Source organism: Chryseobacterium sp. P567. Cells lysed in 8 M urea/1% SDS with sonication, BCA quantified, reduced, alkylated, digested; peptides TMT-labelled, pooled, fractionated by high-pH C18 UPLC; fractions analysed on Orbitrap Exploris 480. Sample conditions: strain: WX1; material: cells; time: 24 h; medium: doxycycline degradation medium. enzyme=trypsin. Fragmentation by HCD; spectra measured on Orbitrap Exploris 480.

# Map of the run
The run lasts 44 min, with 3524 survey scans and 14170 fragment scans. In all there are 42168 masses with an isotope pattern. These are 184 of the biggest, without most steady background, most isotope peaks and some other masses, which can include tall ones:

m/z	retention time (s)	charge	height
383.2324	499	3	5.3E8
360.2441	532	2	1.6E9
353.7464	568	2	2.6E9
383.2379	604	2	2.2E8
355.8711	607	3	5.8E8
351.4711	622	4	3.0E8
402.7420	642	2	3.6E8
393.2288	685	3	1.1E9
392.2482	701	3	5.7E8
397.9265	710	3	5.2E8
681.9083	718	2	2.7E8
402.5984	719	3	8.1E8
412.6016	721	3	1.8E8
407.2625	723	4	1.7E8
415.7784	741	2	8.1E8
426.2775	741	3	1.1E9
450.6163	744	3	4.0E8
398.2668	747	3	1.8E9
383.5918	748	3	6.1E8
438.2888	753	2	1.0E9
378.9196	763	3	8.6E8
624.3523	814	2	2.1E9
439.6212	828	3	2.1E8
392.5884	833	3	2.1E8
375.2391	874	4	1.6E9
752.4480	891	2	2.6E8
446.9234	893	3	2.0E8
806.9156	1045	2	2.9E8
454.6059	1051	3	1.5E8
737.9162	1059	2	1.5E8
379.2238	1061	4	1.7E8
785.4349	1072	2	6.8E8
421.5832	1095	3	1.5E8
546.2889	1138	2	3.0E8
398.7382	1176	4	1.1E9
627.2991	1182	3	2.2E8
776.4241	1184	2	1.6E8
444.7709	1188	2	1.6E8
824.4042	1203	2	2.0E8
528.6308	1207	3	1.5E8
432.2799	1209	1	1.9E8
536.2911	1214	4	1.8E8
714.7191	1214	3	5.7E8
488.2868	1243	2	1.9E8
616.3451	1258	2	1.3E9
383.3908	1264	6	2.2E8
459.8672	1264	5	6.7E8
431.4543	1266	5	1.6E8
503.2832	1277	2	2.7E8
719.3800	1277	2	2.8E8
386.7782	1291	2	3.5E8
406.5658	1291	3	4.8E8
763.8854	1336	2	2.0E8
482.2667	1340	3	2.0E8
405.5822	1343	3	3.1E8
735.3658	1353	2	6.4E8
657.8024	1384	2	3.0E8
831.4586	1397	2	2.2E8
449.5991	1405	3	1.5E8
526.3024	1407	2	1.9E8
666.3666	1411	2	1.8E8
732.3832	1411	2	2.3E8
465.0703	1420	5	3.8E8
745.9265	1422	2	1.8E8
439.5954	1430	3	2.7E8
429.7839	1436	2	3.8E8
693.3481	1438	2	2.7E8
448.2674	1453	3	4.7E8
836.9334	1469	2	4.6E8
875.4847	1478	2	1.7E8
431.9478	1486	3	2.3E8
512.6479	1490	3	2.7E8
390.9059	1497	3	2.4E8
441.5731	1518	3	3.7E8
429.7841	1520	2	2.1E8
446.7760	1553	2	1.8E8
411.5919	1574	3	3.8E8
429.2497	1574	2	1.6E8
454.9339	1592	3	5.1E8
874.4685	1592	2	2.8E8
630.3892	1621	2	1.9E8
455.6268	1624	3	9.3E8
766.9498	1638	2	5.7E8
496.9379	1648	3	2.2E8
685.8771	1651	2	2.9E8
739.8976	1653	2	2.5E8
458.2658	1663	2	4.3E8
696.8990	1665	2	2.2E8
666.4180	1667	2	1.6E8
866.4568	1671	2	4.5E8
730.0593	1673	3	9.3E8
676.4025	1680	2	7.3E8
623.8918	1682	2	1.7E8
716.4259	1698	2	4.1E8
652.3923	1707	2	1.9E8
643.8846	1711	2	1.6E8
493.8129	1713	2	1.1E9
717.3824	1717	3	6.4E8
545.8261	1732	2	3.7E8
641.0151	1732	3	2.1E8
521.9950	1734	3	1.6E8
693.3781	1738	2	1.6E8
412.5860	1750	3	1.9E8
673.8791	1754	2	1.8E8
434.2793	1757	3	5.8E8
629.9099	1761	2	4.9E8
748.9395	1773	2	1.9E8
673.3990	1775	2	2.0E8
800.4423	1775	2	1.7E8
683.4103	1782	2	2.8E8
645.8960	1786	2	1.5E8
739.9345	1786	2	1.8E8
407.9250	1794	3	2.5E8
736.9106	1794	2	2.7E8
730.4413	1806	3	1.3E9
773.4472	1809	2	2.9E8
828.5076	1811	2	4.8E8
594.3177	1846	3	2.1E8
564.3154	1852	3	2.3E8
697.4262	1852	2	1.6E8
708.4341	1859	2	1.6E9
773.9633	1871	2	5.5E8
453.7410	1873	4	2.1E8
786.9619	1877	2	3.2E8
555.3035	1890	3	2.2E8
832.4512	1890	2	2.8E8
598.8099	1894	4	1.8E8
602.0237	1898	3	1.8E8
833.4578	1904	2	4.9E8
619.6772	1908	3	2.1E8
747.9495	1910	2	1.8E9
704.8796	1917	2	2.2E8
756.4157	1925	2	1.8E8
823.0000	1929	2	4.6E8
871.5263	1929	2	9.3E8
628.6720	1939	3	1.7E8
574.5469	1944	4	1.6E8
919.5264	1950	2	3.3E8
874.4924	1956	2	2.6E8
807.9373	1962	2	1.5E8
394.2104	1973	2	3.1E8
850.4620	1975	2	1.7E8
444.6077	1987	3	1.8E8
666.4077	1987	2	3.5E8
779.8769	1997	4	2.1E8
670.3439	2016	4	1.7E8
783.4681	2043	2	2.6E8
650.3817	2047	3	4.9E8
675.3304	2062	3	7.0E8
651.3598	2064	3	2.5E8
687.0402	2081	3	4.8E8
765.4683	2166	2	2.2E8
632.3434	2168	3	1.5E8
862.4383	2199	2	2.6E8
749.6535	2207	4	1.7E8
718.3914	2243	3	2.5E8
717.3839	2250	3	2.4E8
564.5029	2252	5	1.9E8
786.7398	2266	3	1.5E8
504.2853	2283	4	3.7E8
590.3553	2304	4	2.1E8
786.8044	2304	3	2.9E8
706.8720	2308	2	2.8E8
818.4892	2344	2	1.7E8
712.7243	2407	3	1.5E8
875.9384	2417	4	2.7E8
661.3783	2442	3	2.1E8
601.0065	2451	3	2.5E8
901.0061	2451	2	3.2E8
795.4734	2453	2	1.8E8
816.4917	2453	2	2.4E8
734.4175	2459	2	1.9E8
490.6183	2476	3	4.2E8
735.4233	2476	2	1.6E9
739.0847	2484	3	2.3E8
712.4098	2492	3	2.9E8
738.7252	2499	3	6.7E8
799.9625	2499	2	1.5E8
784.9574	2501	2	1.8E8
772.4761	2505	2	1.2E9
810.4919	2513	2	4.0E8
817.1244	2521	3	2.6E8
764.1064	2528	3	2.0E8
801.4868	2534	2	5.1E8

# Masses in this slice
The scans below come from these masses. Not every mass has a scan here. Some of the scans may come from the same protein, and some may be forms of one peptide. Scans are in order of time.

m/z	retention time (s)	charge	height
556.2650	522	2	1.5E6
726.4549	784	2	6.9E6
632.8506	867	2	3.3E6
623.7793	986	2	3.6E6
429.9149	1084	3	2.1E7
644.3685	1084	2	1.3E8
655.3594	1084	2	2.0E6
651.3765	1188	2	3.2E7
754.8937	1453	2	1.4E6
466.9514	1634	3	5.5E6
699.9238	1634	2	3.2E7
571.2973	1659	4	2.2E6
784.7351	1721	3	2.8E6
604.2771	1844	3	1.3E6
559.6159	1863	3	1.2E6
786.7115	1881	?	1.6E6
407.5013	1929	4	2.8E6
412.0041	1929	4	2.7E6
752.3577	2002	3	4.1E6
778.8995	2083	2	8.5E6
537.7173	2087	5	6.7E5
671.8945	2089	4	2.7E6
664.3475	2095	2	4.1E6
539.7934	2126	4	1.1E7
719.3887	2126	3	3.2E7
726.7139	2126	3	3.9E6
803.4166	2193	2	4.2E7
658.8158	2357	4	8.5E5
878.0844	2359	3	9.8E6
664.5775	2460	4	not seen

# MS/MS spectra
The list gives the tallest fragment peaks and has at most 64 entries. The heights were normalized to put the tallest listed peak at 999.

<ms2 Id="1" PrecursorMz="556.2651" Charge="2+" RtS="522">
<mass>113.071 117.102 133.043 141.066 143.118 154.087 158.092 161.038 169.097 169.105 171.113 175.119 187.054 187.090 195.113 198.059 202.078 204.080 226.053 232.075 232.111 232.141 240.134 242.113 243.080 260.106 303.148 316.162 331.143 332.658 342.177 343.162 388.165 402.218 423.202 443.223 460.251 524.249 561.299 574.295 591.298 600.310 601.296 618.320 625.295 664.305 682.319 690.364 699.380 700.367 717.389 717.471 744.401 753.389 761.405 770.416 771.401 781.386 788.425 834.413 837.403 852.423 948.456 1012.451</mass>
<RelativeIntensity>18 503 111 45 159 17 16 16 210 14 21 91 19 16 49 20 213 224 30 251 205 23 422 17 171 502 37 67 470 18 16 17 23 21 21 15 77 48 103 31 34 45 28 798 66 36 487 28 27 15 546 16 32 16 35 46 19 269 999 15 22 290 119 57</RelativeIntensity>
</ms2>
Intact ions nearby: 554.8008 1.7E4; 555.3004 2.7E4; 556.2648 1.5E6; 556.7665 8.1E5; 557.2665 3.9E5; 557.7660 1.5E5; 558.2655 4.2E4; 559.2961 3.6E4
Shortlist:
* VC[+57.0215]AVGTTTM[+15.9949]R (prob. 99%)
Source protein: S-adenosylmethionine:tRNA ribosyltransferase-isomerase (queA, A0A1Z3W2J3, Chryseobacterium indologenes)
What each peak is: 788.425: y8-64; 618.320: y6-64; 717.389: y7-64; 260.106: b2; 682.319: y6; 331.143: b3; 852.423: y8; 781.386: y7; 232.111: a2; 948.456: y9-64; 133.043: C(cam) immonium; 561.299: y5-64; 175.119: y1; 460.251: y4-64; 625.295: y5; 1012.451: y9; 524.249: y4; 303.148: a3; 664.305: y6-18; 388.165: int C[+57.0215]AVG; 423.202: y3; 332.658: y6-18^2; 158.092: y1-17; 834.413: y8-18

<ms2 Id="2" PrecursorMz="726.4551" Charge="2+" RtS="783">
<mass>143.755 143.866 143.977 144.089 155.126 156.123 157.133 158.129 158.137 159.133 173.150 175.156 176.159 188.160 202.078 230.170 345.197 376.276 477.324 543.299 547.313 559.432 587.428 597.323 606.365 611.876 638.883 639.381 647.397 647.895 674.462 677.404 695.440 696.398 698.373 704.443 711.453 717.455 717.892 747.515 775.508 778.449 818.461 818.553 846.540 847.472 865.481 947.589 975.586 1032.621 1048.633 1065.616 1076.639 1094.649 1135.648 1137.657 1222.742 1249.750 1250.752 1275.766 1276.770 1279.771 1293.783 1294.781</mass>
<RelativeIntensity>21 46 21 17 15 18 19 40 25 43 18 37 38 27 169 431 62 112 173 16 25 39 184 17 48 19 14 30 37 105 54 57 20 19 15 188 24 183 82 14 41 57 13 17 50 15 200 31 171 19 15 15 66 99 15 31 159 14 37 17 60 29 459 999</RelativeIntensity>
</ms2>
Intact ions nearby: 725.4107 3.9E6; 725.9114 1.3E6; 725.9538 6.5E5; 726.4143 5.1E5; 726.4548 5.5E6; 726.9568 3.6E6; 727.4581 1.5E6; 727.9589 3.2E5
Shortlist:
* [+229.1629]-K[+229.1629]STAETK[+229.1629] (prob. 99%)
Source protein: Large ribosomal subunit protein bL31B (rpmE2, A0A1N7QWA3, Chryseobacterium gambrini)
What each peak is: 230.170: cleaved tag; 865.481: y6; 587.428: b1; 717.455: parent-18^2; 477.324: y2; 975.586: b5; 376.276: y1; 1076.639: b6; 677.404: y4; 778.449: y5; 674.462: b2; 846.540: b4; 606.365: y3; 775.508: b3; 559.432: a1; 947.589: a5; 818.553: a4; 847.472: y6-18; 747.515: a3

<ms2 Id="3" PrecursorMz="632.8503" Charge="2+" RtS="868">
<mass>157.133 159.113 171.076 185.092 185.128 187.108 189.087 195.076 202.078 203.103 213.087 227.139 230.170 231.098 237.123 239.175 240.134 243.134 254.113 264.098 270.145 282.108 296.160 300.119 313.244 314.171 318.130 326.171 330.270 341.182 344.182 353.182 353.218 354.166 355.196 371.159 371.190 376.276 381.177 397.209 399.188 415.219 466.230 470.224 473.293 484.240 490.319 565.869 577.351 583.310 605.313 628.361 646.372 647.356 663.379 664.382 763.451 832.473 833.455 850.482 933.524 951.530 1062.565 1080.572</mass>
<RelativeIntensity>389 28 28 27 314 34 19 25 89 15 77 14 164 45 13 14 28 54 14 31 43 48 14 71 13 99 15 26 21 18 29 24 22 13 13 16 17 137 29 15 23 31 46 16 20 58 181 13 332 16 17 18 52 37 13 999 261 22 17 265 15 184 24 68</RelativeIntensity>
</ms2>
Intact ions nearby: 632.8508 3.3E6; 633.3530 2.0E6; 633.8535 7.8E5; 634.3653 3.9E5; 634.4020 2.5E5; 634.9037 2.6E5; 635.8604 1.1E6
Shortlist:
* ALETSVSSNK[+229.1629] (prob. 99%)
Source protein: S-adenosylmethionine:tRNA ribosyltransferase-isomerase (queA, A0A1Z3W2J3, Chryseobacterium indologenes)
What each peak is: 664.382: y4; 157.133: a2; 577.351: y3; 185.128: b2; 850.482: y6; 763.451: y5; 951.530: y7; 490.319: y2; 230.170: cleaved tag; 376.276: y1; 314.171: b3; 213.087: int ET-18; 300.119: int ETS-18; 1080.572: y8; 484.240: b5-18; 243.134: int LE; 646.372: y4-18; 231.098: int ET; 647.356: y4-17; 187.108: int SV; 415.219: b4; 344.182: int LET; 159.113: int SV-28; 171.076: int TS-18; 326.171: int LET-18; 1062.565: y8-18; 832.473: y6-18; 473.293: y2-17; 189.087: int TS; 833.455: y6-17; 583.310: b6-18; 933.524: y7-18; 397.209: b4-18; 203.103: int ET-28; 318.130: int ETS; 296.160: b3-18

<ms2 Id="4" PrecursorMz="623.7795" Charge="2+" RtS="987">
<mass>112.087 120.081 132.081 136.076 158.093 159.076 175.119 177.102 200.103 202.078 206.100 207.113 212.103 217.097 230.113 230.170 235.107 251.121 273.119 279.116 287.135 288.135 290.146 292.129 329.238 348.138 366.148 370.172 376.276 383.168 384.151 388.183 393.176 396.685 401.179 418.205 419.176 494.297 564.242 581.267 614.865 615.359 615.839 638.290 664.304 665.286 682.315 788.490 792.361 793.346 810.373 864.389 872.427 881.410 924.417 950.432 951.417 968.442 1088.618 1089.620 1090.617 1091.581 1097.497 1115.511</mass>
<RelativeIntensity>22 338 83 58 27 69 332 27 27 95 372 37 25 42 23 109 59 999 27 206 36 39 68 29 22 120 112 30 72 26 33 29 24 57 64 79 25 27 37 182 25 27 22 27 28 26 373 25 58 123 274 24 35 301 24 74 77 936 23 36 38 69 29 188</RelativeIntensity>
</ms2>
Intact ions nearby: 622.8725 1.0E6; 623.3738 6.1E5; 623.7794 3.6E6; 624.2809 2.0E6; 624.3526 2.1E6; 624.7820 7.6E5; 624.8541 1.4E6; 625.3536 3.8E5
Shortlist:
* MFSAQTYQDR (prob. 99%)
Source protein: Xaa-Pro aminopeptidase (EG352_03690, A0AAD0YQE6, Chryseobacterium indologenes)
What each peak is: 251.121: a2; 968.442: y8; 682.315: y5; 120.081: F immonium; 175.119: y1; 881.410: y7; 810.373: y6; 279.116: b2; 1115.511: y9; 581.267: y4; 793.346: y6-17; 348.138: b3-18; 366.148: b3; 418.205: y3; 951.417: y8-17; 950.432: y8-18; 159.076: int SA; 290.146: y2; 401.179: y3-17; 235.107: int FS; 136.076: Y immonium; 792.361: y6-18; 396.685: y6-18^2; 217.097: int FS-18; 207.113: int FS-28; 564.242: y4-17; 287.135: int SAQ; 388.183: int SAQT; 1097.497: y9-18; 292.129: int YQ; 664.304: y5-18; 200.103: int AQ; 273.119: y2-17; 158.093: y1-17; 665.286: y5-17; 212.103: int QT-18; 419.176: b4-18; 393.176: int QTY; 864.389: y7-17; 230.113: int QT; 112.087: R-17 immonium

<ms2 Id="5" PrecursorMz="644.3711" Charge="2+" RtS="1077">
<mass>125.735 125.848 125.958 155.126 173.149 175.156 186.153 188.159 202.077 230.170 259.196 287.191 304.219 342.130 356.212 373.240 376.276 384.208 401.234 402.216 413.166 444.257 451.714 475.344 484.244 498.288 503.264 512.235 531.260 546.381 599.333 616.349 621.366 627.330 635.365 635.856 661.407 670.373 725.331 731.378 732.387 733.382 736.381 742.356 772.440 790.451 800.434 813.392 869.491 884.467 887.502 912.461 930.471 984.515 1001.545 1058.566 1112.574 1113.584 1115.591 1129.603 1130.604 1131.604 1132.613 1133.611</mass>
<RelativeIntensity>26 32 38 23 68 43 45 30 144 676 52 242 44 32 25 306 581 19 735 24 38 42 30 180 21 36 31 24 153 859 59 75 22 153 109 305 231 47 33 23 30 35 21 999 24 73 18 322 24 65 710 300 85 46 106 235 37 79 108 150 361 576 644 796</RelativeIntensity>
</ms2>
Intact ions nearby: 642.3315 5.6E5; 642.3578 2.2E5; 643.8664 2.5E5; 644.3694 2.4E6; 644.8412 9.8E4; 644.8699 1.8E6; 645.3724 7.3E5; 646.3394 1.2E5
Shortlist:
* [+229.1629]-GNPEDAVK[+229.1629] (prob. 99%)
Source protein: a variant or close relative of Xaa-Pro aminopeptidase (EG352_03690, A0AAD0YQE6, Chryseobacterium indologenes)
What each peak is: 742.356: b5; 546.381: y3; 401.234: b2; 887.502: y6; 230.170: cleaved tag; 376.276: y1; 813.392: b6; 373.240: a2; 635.856: parent-17^2; 912.461: b7; 287.191: b1; 661.407: y4; 475.344: y2; 627.330: b4; 635.365: parent-18^2; 1001.545: y7; 790.451: y5; 884.467: a7; 599.333: a4; 259.196: a1; 984.515: y7-17; 444.257: y6^2; 413.166: int PEDA; 498.288: b3; 725.331: b5-17; 342.130: int PED; 772.440: y5-18; 869.491: y6-18; 512.235: int PEDAV; 384.208: b2-17

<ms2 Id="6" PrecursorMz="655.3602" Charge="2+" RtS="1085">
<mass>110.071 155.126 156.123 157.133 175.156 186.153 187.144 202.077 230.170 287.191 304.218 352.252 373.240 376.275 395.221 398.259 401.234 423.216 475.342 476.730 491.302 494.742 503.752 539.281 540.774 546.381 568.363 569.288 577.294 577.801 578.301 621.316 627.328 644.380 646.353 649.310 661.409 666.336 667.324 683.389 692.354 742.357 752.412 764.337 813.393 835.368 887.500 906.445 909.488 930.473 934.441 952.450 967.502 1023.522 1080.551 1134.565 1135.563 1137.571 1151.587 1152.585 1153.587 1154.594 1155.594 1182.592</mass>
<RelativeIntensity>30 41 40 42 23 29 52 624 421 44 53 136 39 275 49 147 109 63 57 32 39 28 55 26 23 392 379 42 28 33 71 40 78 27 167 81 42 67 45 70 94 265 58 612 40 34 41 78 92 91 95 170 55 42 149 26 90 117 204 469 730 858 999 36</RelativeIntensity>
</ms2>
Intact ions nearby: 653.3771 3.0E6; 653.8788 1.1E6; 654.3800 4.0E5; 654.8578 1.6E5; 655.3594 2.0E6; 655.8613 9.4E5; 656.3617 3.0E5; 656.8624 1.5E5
Against scan 5, the neutral mass is about 21.98 Da heavier. The peaks in common include scan 5's b1, b2, b4, y1, y2 and y3. Shifted by that mass: that scan's b5 to 764.337, b6 to 835.368, b7 to 934.441, y4 to 683.389, y6 to 909.488.
Shortlist:
* [+229.1629]-GNPEDAVK[+229.1629] with a sodium ion in place of a proton (+21.982 Da) (unlocalised) (prob. 90%)
Source protein: a variant or close relative of Xaa-Pro aminopeptidase (EG352_03690, A0AAD0YQE6, Chryseobacterium indologenes)
What each peak is: 764.337: b5; 230.170: cleaved tag; 546.381: y3; 376.275: y1; 646.353: parent-18^2; 401.234: b2; 934.441: b7; 909.488: y6; 906.445: a7; 627.328: b4; 683.389: y4; 475.342: y2; 503.752: y7-17^2; 287.191: b1; 1023.522: y7; 373.240: a2; 835.368: b6

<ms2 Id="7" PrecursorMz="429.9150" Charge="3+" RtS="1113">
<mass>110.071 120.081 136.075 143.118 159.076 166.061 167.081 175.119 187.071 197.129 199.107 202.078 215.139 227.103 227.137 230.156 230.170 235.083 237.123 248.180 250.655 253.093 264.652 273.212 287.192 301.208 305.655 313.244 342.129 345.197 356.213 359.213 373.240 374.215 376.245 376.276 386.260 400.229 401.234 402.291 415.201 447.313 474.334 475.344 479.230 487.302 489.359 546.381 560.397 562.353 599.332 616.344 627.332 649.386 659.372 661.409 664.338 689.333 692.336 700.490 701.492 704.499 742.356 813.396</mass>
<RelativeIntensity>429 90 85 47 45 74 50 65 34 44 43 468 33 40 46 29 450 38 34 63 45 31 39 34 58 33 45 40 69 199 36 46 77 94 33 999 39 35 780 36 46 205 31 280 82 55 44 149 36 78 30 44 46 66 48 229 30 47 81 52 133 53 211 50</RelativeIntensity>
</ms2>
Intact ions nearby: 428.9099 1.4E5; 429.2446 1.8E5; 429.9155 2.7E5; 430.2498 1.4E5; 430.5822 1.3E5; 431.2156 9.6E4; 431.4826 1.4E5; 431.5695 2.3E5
The same neutral mass as scan 5, at another charge. The peaks in common include scan 5's b2, b4, b5, b6, y1, y2, y3 and y4.
Shortlist:
* [+229.1629]-GNPEDAVK[+229.1629] (prob. 99%)
Source protein: a variant or close relative of Xaa-Pro aminopeptidase (EG352_03690, A0AAD0YQE6, Chryseobacterium indologenes)
What each peak is: 376.276: y1; 401.234: b2; 230.170: cleaved tag; 475.344: y2; 661.409: y4; 742.356: b5; 546.381: y3; 373.240: a2; 342.129: int PED; 287.192: b1; 813.396: b6; 627.332: b4; 159.076: int DA-28; 199.107: int PE-28; 227.103: int PE; 187.071: int DA; 599.332: a4

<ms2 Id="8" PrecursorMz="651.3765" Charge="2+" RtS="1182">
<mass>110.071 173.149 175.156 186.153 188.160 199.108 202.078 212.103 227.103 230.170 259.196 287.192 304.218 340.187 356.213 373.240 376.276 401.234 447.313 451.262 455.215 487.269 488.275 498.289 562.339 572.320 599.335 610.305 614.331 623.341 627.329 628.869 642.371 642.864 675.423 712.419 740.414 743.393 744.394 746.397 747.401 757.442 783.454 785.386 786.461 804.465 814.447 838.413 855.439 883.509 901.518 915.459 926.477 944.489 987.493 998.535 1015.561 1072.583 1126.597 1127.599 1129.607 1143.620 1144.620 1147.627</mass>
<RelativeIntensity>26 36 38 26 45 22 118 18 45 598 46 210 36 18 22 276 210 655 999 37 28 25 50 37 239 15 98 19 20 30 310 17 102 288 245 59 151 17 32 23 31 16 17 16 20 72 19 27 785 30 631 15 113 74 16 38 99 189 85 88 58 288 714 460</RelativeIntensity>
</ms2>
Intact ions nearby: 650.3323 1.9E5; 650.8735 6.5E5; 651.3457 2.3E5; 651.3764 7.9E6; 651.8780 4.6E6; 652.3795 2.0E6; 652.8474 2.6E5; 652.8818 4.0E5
Shortlist:
* [+229.1629]-GNPEEVAK[+229.1629] (prob. 60%)
What each peak is: 447.313: y2; 855.439: b6; 401.234: b2; 901.518: y6; 230.170: cleaved tag; 627.329: b4; 642.864: parent-17^2; 373.240: a2; 675.423: y4; 287.192: b1; 376.276: y1; 926.477: b7; 642.371: parent-18^2; 1015.561: y7; 599.335: a4; 804.465: y5; 259.196: a1; 227.103: int PE; 998.535: y7-17; 498.289: b3; 451.262: y6^2; 883.509: y6-18; 455.215: int PEEV; 838.413: b6-17; 199.108: int PE-28; 786.461: y5-18; 610.305: b4-17; 212.103: int NP

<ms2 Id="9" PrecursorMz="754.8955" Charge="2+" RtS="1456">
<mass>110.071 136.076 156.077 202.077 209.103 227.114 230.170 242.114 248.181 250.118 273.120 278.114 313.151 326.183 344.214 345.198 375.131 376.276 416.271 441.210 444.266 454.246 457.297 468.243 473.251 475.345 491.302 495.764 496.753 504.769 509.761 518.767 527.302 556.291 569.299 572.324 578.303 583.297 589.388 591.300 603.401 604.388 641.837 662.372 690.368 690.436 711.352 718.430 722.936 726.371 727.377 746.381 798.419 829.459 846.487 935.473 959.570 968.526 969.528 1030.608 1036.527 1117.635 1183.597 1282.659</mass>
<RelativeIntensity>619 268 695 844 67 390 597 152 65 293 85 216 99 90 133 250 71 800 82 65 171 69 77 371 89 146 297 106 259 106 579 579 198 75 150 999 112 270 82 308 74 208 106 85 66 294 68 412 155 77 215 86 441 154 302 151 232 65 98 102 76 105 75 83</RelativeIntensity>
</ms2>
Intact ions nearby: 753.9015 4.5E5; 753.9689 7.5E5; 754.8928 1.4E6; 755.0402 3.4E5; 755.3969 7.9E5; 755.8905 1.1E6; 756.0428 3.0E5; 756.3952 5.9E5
Shortlist:
* [+229.1629]-NIDPEHTFVAH (prob. 90%)
Source protein: Ribosomal RNA small subunit methyltransferase E (CRDW_35210, A0ABM8KBU8, Chryseobacterium gambrini)
What each peak is: 572.324: b3; 156.077: y1; 110.071: H immonium; 230.170: cleaved tag; 509.761: b7-18^2; 518.767: b7^2; 798.419: b5; 227.114: y2; 468.243: b6^2; 935.473: b6; 344.214: b1; 641.837: b9^2; 326.183: y3; 473.251: y4; 746.381: parent-17^2; 1282.659: b9; 457.297: b2; 1036.527: b7; 556.291: y5-18; 1183.597: b8; 711.352: y6; 209.103: y2-18

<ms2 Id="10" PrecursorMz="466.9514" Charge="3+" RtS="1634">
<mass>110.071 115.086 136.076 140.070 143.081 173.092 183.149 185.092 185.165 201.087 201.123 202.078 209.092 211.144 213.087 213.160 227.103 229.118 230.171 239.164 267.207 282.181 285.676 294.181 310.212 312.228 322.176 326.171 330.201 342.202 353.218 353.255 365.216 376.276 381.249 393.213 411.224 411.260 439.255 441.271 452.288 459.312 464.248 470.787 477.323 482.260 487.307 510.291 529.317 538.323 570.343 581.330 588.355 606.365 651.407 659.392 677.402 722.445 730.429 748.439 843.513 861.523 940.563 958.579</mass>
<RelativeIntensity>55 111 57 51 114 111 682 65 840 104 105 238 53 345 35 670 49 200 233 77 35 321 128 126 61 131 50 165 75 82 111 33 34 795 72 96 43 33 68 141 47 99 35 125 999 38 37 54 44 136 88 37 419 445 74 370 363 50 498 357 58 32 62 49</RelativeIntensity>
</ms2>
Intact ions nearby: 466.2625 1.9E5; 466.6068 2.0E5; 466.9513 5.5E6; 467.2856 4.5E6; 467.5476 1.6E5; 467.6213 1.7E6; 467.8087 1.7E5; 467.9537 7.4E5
Shortlist:
* VLVEPIAAETK[+229.1629] (prob. 99%)
Source protein: Co-chaperonin GroES (groES, A0A1Z3W4N7, Chryseobacterium indologenes)
What each peak is: 477.323: y2; 185.165: a2; 376.276: y1; 183.149: int PI-28; 213.160: b2; 730.429: y5-18; 606.365: y3; 588.355: y3-18; 659.392: y4-18; 677.402: y4; 748.439: y5; 211.144: int PI; 282.181: int PIA; 230.171: cleaved tag; 229.118: int VE; 326.171: int VEP; 441.271: b4; 538.323: b5; 312.228: b3; 470.787: y7-18^2; 143.081: int AA; 115.086: int AA-28; 353.218: int PIAA; 173.092: int AE-28; 201.123: int VE-28; 201.087: int AE; 459.312: y2-18; 342.202: int LVE; 239.164: y2^2; 330.201: y4-18^2; 651.407: b6; 439.255: int LVEP; 940.563: y7-18; 843.513: y6-18; 209.092: int EP-18; 722.445: b7; 227.103: int EP; 958.579: y7; 411.224: int EPIA; 482.260: int PIAAE; 861.523: y6

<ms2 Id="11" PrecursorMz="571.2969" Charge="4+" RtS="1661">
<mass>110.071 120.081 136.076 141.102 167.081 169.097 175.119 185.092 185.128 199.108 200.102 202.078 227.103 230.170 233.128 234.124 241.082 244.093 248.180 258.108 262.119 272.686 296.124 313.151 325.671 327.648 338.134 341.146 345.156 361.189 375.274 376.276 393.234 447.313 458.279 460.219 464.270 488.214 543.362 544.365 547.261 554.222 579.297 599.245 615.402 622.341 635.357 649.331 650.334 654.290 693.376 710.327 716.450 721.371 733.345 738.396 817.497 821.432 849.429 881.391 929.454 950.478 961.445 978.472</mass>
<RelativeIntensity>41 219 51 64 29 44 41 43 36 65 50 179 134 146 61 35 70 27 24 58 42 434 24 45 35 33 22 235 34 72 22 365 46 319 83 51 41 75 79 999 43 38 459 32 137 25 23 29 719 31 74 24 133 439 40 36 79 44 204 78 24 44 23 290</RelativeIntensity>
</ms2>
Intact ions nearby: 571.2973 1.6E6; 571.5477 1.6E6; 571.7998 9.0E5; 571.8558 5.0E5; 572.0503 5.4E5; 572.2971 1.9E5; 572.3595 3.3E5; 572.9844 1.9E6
Shortlist:
* [+229.1629]-YADAAQEPENFTTAPAK[+229.1629] (prob. 99%)
Source protein: acetyl-CoA C-acetyltransferase (EU348_02640, A0A411DIA1, Chryseobacterium indologenes)
What each peak is: 544.365: y3; 650.334: b4; 579.297: b3; 721.371: b5; 272.686: y3^2; 376.276: y1; 447.313: y2; 978.472: b7; 341.146: int PEN; 120.081: F immonium; 849.429: b6; 230.170: cleaved tag; 615.402: y4; 227.103: int EP; 716.450: y5; 817.497: y6; 488.214: int PENF; 693.376: a5; 199.108: int EP-28; 141.102: int AP-28; 258.108: int QE; 136.076: Y immonium; 200.102: int AQ; 393.234: b1; 169.097: int AP; 821.432: a6; 950.478: a7; 262.119: int NF; 464.270: b2; 234.124: int NF-28; 244.093: int EN; 622.341: a4; 961.445: b7-17

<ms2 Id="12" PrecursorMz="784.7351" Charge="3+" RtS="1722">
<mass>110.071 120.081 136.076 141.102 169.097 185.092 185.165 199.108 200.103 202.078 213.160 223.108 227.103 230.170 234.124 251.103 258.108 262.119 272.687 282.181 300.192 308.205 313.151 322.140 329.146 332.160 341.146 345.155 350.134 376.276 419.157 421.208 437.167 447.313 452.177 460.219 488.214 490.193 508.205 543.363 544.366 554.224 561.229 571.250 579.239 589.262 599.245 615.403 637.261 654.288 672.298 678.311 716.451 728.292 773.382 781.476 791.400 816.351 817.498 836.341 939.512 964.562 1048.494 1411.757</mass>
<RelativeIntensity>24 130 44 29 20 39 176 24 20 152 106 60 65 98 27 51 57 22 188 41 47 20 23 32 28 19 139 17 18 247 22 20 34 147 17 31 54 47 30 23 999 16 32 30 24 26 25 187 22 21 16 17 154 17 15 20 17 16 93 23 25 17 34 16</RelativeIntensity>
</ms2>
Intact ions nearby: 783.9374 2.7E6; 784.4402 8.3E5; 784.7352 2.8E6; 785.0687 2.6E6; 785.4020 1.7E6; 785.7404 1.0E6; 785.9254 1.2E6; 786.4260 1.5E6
Against scan 11, the neutral mass is about 70.02 Da heavier. Shared peaks include that scan's y1, y2, y3, y3^2, y4, y5 and y6. Moved by the same mass: scan 11's b5 to 791.400 (b8 here), b7 to 1048.494 (b10 here).
Shortlist:
* IVSYADAAQEPENFTTAPAK[+229.1629] (prob. 99%)
Source protein: acetyl-CoA C-acetyltransferase (EU348_02640, A0A411DIA1, Chryseobacterium indologenes)
What each peak is: 544.366: y3; 376.276: y1; 272.687: y3^2; 615.403: y4; 185.165: a2; 716.451: y5; 447.313: y2; 341.146: int PEN; 120.081: F immonium; 213.160: b2; 230.170: cleaved tag; 817.498: y6; 227.103: int EP; 223.108: int SY-28; 258.108: int QE; 488.214: int PENF; 251.103: int SY; 300.192: b3; 136.076: Y immonium; 282.181: b3-18; 1048.494: b10; 437.167: int SYAD; 322.140: int SYA; 141.102: int AP-28; 329.146: int AQE; 234.124: int NF-28; 589.262: int PENFT; 199.108: int EP-28; 262.119: int NF; 200.103: int AQ; 308.205: y4^2; 421.208: int VSYA; 169.097: int AP; 350.134: int YAD; 791.400: b8; 964.562: y7; 773.382: b8-18

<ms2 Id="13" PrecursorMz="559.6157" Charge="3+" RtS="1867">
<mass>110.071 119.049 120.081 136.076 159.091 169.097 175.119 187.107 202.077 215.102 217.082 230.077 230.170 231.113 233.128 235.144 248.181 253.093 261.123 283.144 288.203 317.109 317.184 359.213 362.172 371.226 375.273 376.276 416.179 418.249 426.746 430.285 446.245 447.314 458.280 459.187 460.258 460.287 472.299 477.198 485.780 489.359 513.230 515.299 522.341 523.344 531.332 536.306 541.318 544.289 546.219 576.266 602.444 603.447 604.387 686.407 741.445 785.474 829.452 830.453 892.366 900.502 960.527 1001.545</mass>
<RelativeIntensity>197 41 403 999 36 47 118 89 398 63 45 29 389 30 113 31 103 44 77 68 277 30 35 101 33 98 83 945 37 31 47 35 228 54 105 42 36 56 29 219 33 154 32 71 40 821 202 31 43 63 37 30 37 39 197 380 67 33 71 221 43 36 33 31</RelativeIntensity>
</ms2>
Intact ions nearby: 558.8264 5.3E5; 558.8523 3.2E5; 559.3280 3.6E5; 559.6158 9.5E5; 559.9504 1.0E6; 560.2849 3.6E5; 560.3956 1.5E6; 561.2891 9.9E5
Shortlist:
* VDNSPYTDVYFK[+229.1629] (prob. 99%)
Source protein: Lipoprotein (EU348_02105, A0A411DI12, Chryseobacterium indologenes)
What each peak is: 136.076: Y immonium; 376.276: y1; 523.344: y2; 120.081: F immonium; 230.170: cleaved tag; 686.407: y3; 477.198: int PYTD; 233.128: int PY-28; 187.107: a2; 261.123: int PY; 215.102: b2; 217.082: int TD; 892.366: b8; 416.179: b4; 900.502: y5; 362.172: int PYT; 785.474: y4; 513.230: b5; 1001.545: y6; 576.266: int PYTDV; 317.109: int DNS; 230.077: int DN

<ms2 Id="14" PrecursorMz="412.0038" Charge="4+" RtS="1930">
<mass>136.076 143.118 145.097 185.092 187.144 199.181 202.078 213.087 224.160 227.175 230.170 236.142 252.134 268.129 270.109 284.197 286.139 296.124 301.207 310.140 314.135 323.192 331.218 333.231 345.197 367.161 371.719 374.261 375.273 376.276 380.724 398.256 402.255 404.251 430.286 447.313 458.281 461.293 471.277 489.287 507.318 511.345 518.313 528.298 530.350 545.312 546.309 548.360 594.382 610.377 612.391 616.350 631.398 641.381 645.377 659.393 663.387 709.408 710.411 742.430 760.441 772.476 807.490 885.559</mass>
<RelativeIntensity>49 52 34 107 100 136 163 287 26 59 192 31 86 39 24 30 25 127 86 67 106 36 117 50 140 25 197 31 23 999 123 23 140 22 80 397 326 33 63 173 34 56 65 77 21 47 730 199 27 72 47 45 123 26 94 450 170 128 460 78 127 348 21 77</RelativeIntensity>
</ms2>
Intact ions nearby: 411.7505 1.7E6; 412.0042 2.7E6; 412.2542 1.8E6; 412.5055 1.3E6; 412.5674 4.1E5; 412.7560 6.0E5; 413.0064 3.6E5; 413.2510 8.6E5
Shortlist:
* [+229.1629]-TASGIIIPDTAK[+229.1629] (prob. 99%)
Source protein: Co-chaperonin GroES (groES, A0A1Z3W4N7, Chryseobacterium indologenes)
What each peak is: 376.276: y1; 546.309: b4; 659.393: b5; 447.313: y2; 772.476: b6; 213.087: int PD; 548.360: y3; 371.719: y5-18^2; 230.170: cleaved tag; 489.287: b3; 663.387: y4; 402.255: b2; 199.181: int II-28; 296.124: int PDT-18; 760.441: y5; 380.724: y5^2; 631.398: a5; 331.218: b1; 185.092: int PD-28; 314.135: int PDT; 645.377: y4-18; 430.286: y2-17; 742.430: y5-18; 528.298: b4-18; 885.559: b7; 518.313: a4; 471.277: b3-18; 227.175: int II; 323.192: y4-18^2; 461.293: a3; 374.261: a2; 284.197: int GII; 641.381: b5-18; 224.160: y2^2; 530.350: y3-18

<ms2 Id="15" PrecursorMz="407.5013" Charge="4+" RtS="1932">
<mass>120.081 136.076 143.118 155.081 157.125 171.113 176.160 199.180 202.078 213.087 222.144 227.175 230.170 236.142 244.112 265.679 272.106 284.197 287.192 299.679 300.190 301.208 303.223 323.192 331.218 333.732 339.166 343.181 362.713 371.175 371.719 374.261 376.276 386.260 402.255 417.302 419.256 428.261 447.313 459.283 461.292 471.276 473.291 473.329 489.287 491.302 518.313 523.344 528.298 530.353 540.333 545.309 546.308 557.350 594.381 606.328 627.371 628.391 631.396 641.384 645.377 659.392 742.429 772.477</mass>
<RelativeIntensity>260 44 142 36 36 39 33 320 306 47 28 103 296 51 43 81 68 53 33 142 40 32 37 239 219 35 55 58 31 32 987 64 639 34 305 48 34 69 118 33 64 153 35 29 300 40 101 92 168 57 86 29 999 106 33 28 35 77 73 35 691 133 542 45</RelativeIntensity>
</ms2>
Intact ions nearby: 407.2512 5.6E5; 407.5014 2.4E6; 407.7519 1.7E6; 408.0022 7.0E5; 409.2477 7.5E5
Compared with scan 14, the neutral mass is about 18.01 Da lighter. The peaks in common include scan 14's b1, b2, b3, b4, b5, b6, y1 and y2. Shifted by that mass, divided by the ion's charge: scan 14's y3 to 530.353, y4 to 645.377, y5 to 742.429, y5^2 to 371.719.
Shortlist:
* [+229.1629]-TASGIIIPDT[-18.0106]AK[+229.1629] (prob. 90%)
Source protein: Co-chaperonin GroES (groES, A0A1Z3W4N7, Chryseobacterium indologenes)
What each peak is: 546.308: b4; 371.719: y5^2; 645.377: y4; 376.276: y1; 742.429: y5; 199.180: int II-28; 402.255: b2; 489.287: b3; 230.170: cleaved tag; 323.192: y4^2; 331.218: b1; 528.298: b4-18; 471.276: b3-18; 143.118: int GI-28; 659.392: b5; 447.313: y2; 227.175: int II; 518.313: a4; 265.679: y3^2; 631.396: a5; 428.261: y6^2; 461.292: a3; 374.261: a2; 530.353: y3; 284.197: int GII; 213.087: int PD; 772.477: b6; 171.113: int GI; 303.223: a1; 155.081: int T[-18.0106]A; 641.384: b5-18; 627.371: y4-18; 419.256: y6-18^2; 362.713: y5-18^2

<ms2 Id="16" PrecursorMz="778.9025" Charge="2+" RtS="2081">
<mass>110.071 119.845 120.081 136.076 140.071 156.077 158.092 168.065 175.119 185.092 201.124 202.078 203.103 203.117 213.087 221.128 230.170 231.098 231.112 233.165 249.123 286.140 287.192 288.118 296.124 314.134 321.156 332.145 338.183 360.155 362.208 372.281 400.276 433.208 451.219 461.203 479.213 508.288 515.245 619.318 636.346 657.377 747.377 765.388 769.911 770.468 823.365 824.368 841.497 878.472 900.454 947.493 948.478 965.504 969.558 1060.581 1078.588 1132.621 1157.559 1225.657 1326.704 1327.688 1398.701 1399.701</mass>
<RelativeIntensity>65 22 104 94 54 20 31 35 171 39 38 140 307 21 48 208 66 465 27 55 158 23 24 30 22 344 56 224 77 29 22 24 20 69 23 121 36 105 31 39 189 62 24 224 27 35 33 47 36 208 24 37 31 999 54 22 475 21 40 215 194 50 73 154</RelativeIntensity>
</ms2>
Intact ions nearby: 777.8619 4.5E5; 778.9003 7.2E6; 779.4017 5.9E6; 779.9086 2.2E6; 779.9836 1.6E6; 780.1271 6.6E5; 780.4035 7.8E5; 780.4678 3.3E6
Shortlist:
* TETFISLEQGIYR (prob. 99%)
Source protein: Transcriptional regulator (AOB46_07090, A0A0N0ZWS4, Chryseobacterium indologenes)
What each peak is: 965.504: y8; 1078.588: y9; 231.098: b2; 314.134: b3-18; 203.103: a2; 332.145: b3; 765.388: y6; 1225.657: y10; 221.128: int TF-28; 878.472: y7; 1326.704: y11; 636.346: y5; 175.119: y1; 249.123: int TF; 461.203: b4-18; 508.288: y4; 120.081: F immonium; 136.076: Y immonium; 338.183: y2; 321.156: y2-17; 213.087: b2-18; 619.318: y5-17; 201.124: int IS; 947.493: y8-18; 479.213: b4; 948.478: y8-17; 158.092: y1-17; 231.112: int TF-18; 747.377: y6-18; 451.219: a4; 1060.581: y9-18; 362.208: int TFI

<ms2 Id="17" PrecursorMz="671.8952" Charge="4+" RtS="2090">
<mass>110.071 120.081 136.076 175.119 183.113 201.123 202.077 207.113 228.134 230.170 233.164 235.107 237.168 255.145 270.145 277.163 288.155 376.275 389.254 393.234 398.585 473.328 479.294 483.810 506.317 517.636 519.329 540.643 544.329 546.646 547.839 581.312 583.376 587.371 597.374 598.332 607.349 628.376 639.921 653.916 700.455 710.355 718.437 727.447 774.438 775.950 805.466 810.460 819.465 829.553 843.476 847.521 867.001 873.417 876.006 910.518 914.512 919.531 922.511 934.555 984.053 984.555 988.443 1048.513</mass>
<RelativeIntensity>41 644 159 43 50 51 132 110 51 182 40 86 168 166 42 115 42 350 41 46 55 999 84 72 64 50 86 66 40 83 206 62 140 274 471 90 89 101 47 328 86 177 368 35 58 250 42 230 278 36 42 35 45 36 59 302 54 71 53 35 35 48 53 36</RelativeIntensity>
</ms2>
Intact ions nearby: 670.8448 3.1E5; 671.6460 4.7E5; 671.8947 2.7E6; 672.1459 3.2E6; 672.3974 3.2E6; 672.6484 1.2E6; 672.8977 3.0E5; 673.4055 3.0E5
Shortlist:
* [+229.1629]-K[+229.1629]LEHAGVIEN[+0.9840]SISFLNPK[+229.1629] (prob. 99%)
Source protein: Transcriptional regulator (AOB46_07090, A0A0N0ZWS4, Chryseobacterium indologenes)
What each peak is: 473.328: y2; 120.081: F immonium; 597.374: b7^2; 718.437: b9^2; 376.275: y1; 653.916: b8^2; 910.518: b13-18^2; 819.465: b11^2; 587.371: y3; 775.950: b10^2; 810.460: b11-18^2; 547.839: b6^2; 230.170: cleaved tag; 237.168: y2^2; 207.113: int SF-28; 519.329: b5^2; 700.455: y4; 235.107: int SF; 479.294: b9^3; 546.646: b11^3; 483.810: b4^2; 919.531: b13^2; 876.006: b12^2; 398.585: b7^3; 201.123: int SI; 228.134: int LN; 183.113: int SI-18; 517.636: b10^3; 984.555: b14-18^2 isotope; 867.001: b12-18^2; 270.145: int SIS-18; 288.155: int SIS; 110.071: H immonium; 829.553: b3; 984.053: b14-18^2; 847.521: y5; 934.555: y6

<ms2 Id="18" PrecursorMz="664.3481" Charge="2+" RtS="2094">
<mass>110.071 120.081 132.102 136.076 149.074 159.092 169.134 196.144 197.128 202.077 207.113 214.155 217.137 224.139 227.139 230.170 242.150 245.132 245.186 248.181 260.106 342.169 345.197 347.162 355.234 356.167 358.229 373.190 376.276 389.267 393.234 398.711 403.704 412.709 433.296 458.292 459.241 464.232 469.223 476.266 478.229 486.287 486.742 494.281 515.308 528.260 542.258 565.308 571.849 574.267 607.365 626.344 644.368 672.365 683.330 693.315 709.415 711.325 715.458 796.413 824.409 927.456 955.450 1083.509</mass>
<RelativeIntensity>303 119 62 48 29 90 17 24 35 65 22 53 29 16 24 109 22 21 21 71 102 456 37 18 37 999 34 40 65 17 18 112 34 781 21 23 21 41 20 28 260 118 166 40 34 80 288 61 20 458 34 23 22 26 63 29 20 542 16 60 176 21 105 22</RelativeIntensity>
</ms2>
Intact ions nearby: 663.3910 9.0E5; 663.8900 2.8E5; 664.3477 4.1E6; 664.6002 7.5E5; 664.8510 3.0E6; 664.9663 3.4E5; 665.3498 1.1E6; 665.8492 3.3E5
Shortlist:
* [+229.1629]-DNDHLMQIL (prob. 99%)
Source protein: Transcriptional regulator (AOB46_07090, A0A0N0ZWS4, Chryseobacterium indologenes)
What each peak is: 356.167: b4^2; 412.709: b5^2; 711.325: b4; 574.267: b3; 110.071: H immonium; 542.258: b7^2; 478.229: b6^2; 824.409: b5; 230.170: cleaved tag; 955.450: b6; 260.106: int MQ; 683.330: a4; 132.102: y1; 796.413: a5; 214.155: int QI-28; 373.190: int LMQ; 355.234: y3-18; 345.197: b1; 403.704: b5-18^2; 217.137: int LM-28; 693.315: b4-18; 242.150: int QI; 1083.509: b7; 927.456: a6; 245.186: y2; 245.132: int LM; 459.241: b2; 469.223: b6-18^2; 347.162: b4-18^2

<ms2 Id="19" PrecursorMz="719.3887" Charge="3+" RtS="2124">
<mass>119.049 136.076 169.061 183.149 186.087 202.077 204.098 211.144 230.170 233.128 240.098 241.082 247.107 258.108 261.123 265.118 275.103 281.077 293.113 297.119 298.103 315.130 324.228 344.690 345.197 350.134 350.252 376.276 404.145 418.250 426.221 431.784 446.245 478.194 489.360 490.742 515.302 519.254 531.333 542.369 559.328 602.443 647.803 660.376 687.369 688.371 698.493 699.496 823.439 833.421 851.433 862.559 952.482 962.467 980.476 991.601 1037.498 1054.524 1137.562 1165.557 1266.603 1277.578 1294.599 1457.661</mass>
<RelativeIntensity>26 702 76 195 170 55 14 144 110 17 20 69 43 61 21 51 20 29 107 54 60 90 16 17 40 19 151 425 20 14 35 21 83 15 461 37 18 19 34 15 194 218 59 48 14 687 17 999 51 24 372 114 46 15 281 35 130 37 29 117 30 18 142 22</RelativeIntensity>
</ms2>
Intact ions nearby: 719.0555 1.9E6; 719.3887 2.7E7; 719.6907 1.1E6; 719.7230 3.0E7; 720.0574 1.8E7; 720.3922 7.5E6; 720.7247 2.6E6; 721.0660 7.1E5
Shortlist:
* [+229.1629]-DTIEYEGQEYPLIK[+229.1629] (prob. 99%)
Source protein: Large ribosomal subunit protein bL31B (rpmE2, A0A1N7QWA3, Chryseobacterium gambrini)
What each peak is: 699.496: y4; 136.076: Y immonium; 688.371: b4; 489.360: y2; 376.276: y1; 851.433: b5; 980.476: b6; 602.443: y3; 183.149: int PL-28; 559.328: b3; 186.087: int GQ; 350.252: y4^2; 211.144: int PL; 1294.599: b9; 1037.498: b7; 1165.557: b8; 862.559: y5; 230.170: cleaved tag; 293.113: int EY; 315.130: int EGQ; 446.245: b2; 258.108: int QE; 297.119: int EGQ-18; 265.118: int EY-28; 823.439: a5; 660.376: a4; 952.482: a6; 345.197: b1; 991.601: y6; 531.333: a3; 1266.603: a9; 1137.562: a8; 833.421: b5-18; 1457.661: b10; 431.784: y5^2; 261.123: int YP; 240.098: int QE-18; 275.103: int EY-18; 350.134: int YEG; 1277.578: b9-17; 233.128: int YP-28; 324.228: int PLI; 478.194: int YEGQ; 962.467: b6-18; 418.250: a2

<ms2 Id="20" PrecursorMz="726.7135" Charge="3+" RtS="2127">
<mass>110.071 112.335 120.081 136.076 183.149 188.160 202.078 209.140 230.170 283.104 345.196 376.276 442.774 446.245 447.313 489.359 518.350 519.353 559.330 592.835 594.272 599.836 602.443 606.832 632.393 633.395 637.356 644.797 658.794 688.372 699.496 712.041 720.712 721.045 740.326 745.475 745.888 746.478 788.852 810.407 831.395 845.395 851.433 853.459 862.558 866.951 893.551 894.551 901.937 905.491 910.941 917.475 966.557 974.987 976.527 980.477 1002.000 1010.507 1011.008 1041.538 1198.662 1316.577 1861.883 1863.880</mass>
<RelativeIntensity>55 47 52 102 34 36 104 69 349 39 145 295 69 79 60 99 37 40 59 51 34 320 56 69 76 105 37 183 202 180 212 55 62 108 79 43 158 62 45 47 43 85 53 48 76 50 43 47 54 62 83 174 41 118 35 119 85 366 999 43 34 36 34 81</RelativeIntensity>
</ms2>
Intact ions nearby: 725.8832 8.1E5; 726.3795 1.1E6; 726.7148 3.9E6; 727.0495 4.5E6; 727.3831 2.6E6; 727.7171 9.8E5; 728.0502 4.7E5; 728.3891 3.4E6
Compared with scan 19, this peptide measures about 21.97 Da heavier. Shared peaks include scan 19's b4, b5, b6, y1, y2, y3, y4 and y5. Shifted by that mass: scan 19's b9 to 1316.577.
Shortlist:
* [+229.1629]-DTIEYEGQEYPLIK[+229.1629] with a sodium ion in place of a proton (+21.982 Da) (unlocalised) (prob. 90%)
Source protein: Large ribosomal subunit protein bL31B (rpmE2, A0A1N7QWA3, Chryseobacterium gambrini)
What each peak is: 230.170: cleaved tag; 599.836: y8^2; 376.276: y1; 699.496: y4; 688.372: b4; 917.475: y13^2; 745.888: y10^2; 345.196: b1; 980.477: b6; 721.045: parent-17^3; 136.076: Y immonium; 489.359: y2; 446.245: b2; 862.558: y5; 720.712: parent-18^3; 559.330: b3; 602.443: y3; 851.433: b5; 866.951: y12^2; 810.407: y11^2; 1316.577: b9; 1198.662: y8

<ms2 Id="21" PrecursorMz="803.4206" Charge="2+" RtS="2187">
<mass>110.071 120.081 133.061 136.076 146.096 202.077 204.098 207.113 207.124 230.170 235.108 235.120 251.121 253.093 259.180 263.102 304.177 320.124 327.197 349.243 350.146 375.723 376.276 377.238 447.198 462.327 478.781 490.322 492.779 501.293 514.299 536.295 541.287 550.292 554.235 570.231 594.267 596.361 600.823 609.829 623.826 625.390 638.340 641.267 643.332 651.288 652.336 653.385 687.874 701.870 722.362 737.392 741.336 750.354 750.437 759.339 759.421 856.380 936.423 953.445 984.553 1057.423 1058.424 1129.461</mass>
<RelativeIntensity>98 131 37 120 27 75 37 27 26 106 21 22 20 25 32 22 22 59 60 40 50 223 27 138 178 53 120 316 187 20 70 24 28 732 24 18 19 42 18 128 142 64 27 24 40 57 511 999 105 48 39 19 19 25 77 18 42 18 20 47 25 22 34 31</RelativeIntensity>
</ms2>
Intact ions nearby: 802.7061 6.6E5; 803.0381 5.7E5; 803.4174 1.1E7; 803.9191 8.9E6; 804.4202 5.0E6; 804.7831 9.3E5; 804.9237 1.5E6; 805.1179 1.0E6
Shortlist:
* [+229.1629]-FIYPPHDFGVAN (prob. 90%)
Source protein: S-adenosylmethionine:tRNA ribosyltransferase-isomerase (queA, A0A1Z3W2J3, Chryseobacterium indologenes)
What each peak is: 653.385: b3; 550.292: b7^2; 652.336: b9^2; 490.322: b2; 492.779: b6^2; 447.198: int PPHD; 623.826: b8^2; 377.238: b1; 120.081: F immonium; 136.076: Y immonium; 230.170: cleaved tag; 110.071: H immonium; 750.437: b4; 625.390: a3; 320.124: int DFG; 651.288: int PPHDFG; 462.327: a2; 350.146: int PHD; 701.870: b10^2; 953.445: y9; 349.243: a1; 643.332: b9-18^2; 204.098: y2; 133.061: y1; 541.287: b7-18^2; 207.124: int PH-28; 984.553: b6; 253.093: int HD; 554.235: int PHDFG; 263.102: int DF; 235.120: int PH; 235.108: int DF-28; 936.423: y9-17; 737.392: b11^2; 594.267: int PPHDF; 741.336: y7-18; 759.339: y7

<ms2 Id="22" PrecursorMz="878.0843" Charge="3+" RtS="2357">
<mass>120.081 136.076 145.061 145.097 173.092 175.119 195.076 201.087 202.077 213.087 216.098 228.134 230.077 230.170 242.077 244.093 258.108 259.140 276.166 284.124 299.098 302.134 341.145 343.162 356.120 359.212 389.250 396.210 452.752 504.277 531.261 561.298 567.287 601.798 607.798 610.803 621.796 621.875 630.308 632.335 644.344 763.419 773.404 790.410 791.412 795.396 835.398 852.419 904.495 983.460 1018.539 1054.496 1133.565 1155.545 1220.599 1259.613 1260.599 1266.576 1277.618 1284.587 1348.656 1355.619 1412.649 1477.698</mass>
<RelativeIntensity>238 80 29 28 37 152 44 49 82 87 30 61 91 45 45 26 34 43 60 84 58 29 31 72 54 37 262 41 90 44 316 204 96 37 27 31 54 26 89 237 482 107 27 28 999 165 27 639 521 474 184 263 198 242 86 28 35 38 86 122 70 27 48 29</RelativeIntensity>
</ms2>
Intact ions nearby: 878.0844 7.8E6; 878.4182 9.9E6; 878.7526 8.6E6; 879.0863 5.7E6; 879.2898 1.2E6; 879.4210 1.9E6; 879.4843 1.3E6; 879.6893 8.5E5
Shortlist:
* [+229.1629]-EGDLFLNDSGAETAMGYAGDLTR (prob. 99%)
Source protein: Xaa-Pro aminopeptidase (EG352_03690, A0AAD0YQE6, Chryseobacterium indologenes)
What each peak is: 791.412: b5; 852.419: y8; 904.495: b6; 644.344: b4; 983.460: y9; 531.261: b3; 1054.496: y10; 389.250: y3; 1155.545: y11; 120.081: F immonium; 632.335: y6; 561.298: y5; 1133.565: b8; 1018.539: b7; 795.396: y7; 175.119: y1; 1284.587: y12; 763.419: a5; 230.077: int ND; 1220.599: b9; 1277.618: b10; 284.124: int AET-18; 136.076: Y immonium; 343.162: int LND; 1348.656: b11; 228.134: int LN; 276.166: y2; 201.087: int AE; 1412.649: y14; 230.170: cleaved tag; 504.277: y4; 259.140: y2-17; 1266.576: y12-18; 359.212: b1; 173.092: int TA; 1260.599: b10-17; 258.108: int GAE; 216.098: int SGA; 1477.698: b12; 145.061: int SG; 302.134: int AET; 145.097: int TA-28; 1259.613: b10-18; 835.398: y8-17; 773.404: b5-18; 1355.619: y13; 244.093: int AGD

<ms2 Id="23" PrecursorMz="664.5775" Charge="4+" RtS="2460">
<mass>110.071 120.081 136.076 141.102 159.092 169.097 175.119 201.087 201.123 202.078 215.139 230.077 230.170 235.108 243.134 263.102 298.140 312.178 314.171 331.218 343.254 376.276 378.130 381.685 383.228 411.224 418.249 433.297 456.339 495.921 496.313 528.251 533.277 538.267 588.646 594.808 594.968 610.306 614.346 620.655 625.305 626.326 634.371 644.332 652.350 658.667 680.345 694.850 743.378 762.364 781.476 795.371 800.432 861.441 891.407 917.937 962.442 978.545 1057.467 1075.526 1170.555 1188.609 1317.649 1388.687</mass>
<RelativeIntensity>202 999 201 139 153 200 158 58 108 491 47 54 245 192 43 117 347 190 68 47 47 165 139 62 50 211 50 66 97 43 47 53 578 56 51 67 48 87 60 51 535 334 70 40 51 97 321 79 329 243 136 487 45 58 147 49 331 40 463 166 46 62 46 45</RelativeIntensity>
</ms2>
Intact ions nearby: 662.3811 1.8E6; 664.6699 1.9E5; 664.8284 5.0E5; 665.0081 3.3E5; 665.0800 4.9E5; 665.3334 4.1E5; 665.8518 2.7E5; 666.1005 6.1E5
Shortlist:
* [+229.1629]-TSDFN[+0.9840]FDLPAELLAEHPSEHR (prob. 99%)
Source protein: S-adenosylmethionine:tRNA ribosyltransferase-isomerase (queA, A0A1Z3W2J3, Chryseobacterium indologenes)
What each peak is: 120.081: F immonium; 533.277: b3; 625.305: y5; 795.371: b5; 1057.467: b7; 298.140: int PAE; 962.442: y8; 743.378: y13^2; 680.345: b4; 230.170: cleaved tag; 762.364: y6; 411.224: int LPAE; 110.071: H immonium; 169.097: int PA; 235.108: int DF-28; 312.178: y2; 1075.526: y9; 175.119: y1; 891.407: y7; 378.130: int DFN[+0.9840]; 141.102: int PA-28; 263.102: int DF; 694.850: y12^2; 314.171: int AEL; 594.808: y10^2; 381.685: y6^2; 1188.609: y10; 201.087: int AE; 538.267: y9^2; 528.251: y4; 652.350: a4; 418.249: b2; 331.218: b1; 215.139: int EL-28; 1170.555: b8; 1317.649: y11; 1388.687: y12; 243.134: int EL; 495.921: y13^3

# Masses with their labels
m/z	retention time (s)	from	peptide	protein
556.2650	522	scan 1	VC[+57.0215]AVGTTTM[+15.9949]R	queA
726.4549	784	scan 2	[+229.1629]-K[+229.1629]STAETK[+229.1629]	rpmE2
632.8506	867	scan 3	ALETSVSSNK[+229.1629]	queA
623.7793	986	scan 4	MFSAQTYQDR	Xaa-Pro aminopeptidase (A0AAD0YQE6)
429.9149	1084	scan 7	[+229.1629]-GNPEDAVK[+229.1629]	a variant or close relative of Xaa-Pro aminopeptidase (A0AAD0YQE6)
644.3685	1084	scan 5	[+229.1629]-GNPEDAVK[+229.1629]	a variant or close relative of Xaa-Pro aminopeptidase (A0AAD0YQE6)
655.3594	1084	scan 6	[+229.1629]-GNPEDAVK[+229.1629], carrying a sodium ion in place of a proton (+21.982 Da) at an undetermined site	a variant or close relative of Xaa-Pro aminopeptidase (A0AAD0YQE6)
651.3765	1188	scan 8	[+229.1629]-GNPEEVAK[+229.1629] (uncertain)	-
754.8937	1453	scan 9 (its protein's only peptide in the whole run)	[+229.1629]-NIDPEHTFVAH	Ribosomal RNA small subunit methyltransferase E (A0ABM8KBU8) (rests on one peptide)
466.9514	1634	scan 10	VLVEPIAAETK[+229.1629]	groES
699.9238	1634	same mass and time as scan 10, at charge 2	VLVEPIAAETK[+229.1629]	groES
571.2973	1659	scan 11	[+229.1629]-YADAAQEPENFTTAPAK[+229.1629]	acetyl-CoA C-acetyltransferase (A0A411DIA1)
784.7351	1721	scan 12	IVSYADAAQEPENFTTAPAK[+229.1629]	acetyl-CoA C-acetyltransferase (A0A411DIA1)
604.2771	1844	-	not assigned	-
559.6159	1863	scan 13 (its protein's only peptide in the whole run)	VDNSPYTDVYFK[+229.1629]	Lipoprotein (A0A411DI12) (rests on one peptide)
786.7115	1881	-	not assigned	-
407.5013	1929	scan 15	[+229.1629]-TASGIIIPDT[-18.0106]AK[+229.1629]	groES
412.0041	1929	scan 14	[+229.1629]-TASGIIIPDTAK[+229.1629]	groES
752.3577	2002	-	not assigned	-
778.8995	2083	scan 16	TETFISLEQGIYR	Transcriptional regulator (A0A0N0ZWS4)
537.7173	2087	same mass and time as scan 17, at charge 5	[+229.1629]-K[+229.1629]LEHAGVIEN[+0.9840]SISFLNPK[+229.1629]	Transcriptional regulator (A0A0N0ZWS4)
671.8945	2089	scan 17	[+229.1629]-K[+229.1629]LEHAGVIEN[+0.9840]SISFLNPK[+229.1629]	Transcriptional regulator (A0A0N0ZWS4)
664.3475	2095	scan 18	[+229.1629]-DNDHLMQIL	Transcriptional regulator (A0A0N0ZWS4)
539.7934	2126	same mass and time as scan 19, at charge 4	[+229.1629]-DTIEYEGQEYPLIK[+229.1629]	rpmE2
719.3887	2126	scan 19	[+229.1629]-DTIEYEGQEYPLIK[+229.1629]	rpmE2
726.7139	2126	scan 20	[+229.1629]-DTIEYEGQEYPLIK[+229.1629] + a sodium ion in place of a proton (+21.982 Da) (site open)	rpmE2
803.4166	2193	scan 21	[+229.1629]-FIYPPHDFGVAN	queA
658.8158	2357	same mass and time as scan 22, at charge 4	[+229.1629]-EGDLFLNDSGAETAMGYAGDLTR	Xaa-Pro aminopeptidase (A0AAD0YQE6)
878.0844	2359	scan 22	[+229.1629]-EGDLFLNDSGAETAMGYAGDLTR	Xaa-Pro aminopeptidase (A0AAD0YQE6)
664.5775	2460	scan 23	[+229.1629]-TSDFN[+0.9840]FDLPAELLAEHPSEHR	queA

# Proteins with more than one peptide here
- Scans 1, 3, 21 and 23: 4 peptides of S-adenosylmethionine:tRNA ribosyltransferase-isomerase (queA, A0A1Z3W2J3, Chryseobacterium indologenes). These scans cover residues 3-23, 257-276 and 288-299 of its 349 residues.
- Scans 2, 19 and 20: 2 peptides of Large ribosomal subunit protein bL31B (rpmE2, A0A1N7QWA3, Chryseobacterium gambrini). These scans cover residues 27-47 of its 83 residues.
- Scans 4, 5, 6, 7 and 22: 3 peptides of Xaa-Pro aminopeptidase (EG352_03690, A0AAD0YQE6, Chryseobacterium indologenes) or of its close relatives.
- Scans 10, 14 and 15: 2 peptides of Co-chaperonin GroES (groES, A0A1Z3W4N7, Chryseobacterium indologenes). These scans cover residues 12-34 of its 92 residues.
- Scans 11 and 12: 2 peptides of acetyl-CoA C-acetyltransferase (EU348_02640, A0A411DIA1, Chryseobacterium indologenes). These scans cover residues 275-294 of its 392 residues.
- Scans 16, 17 and 18: 3 peptides of Transcriptional regulator (AOB46_07090, A0A0N0ZWS4, Chryseobacterium indologenes). These scans cover residues 50-67, 120-128 and 140-152 of its 156 residues.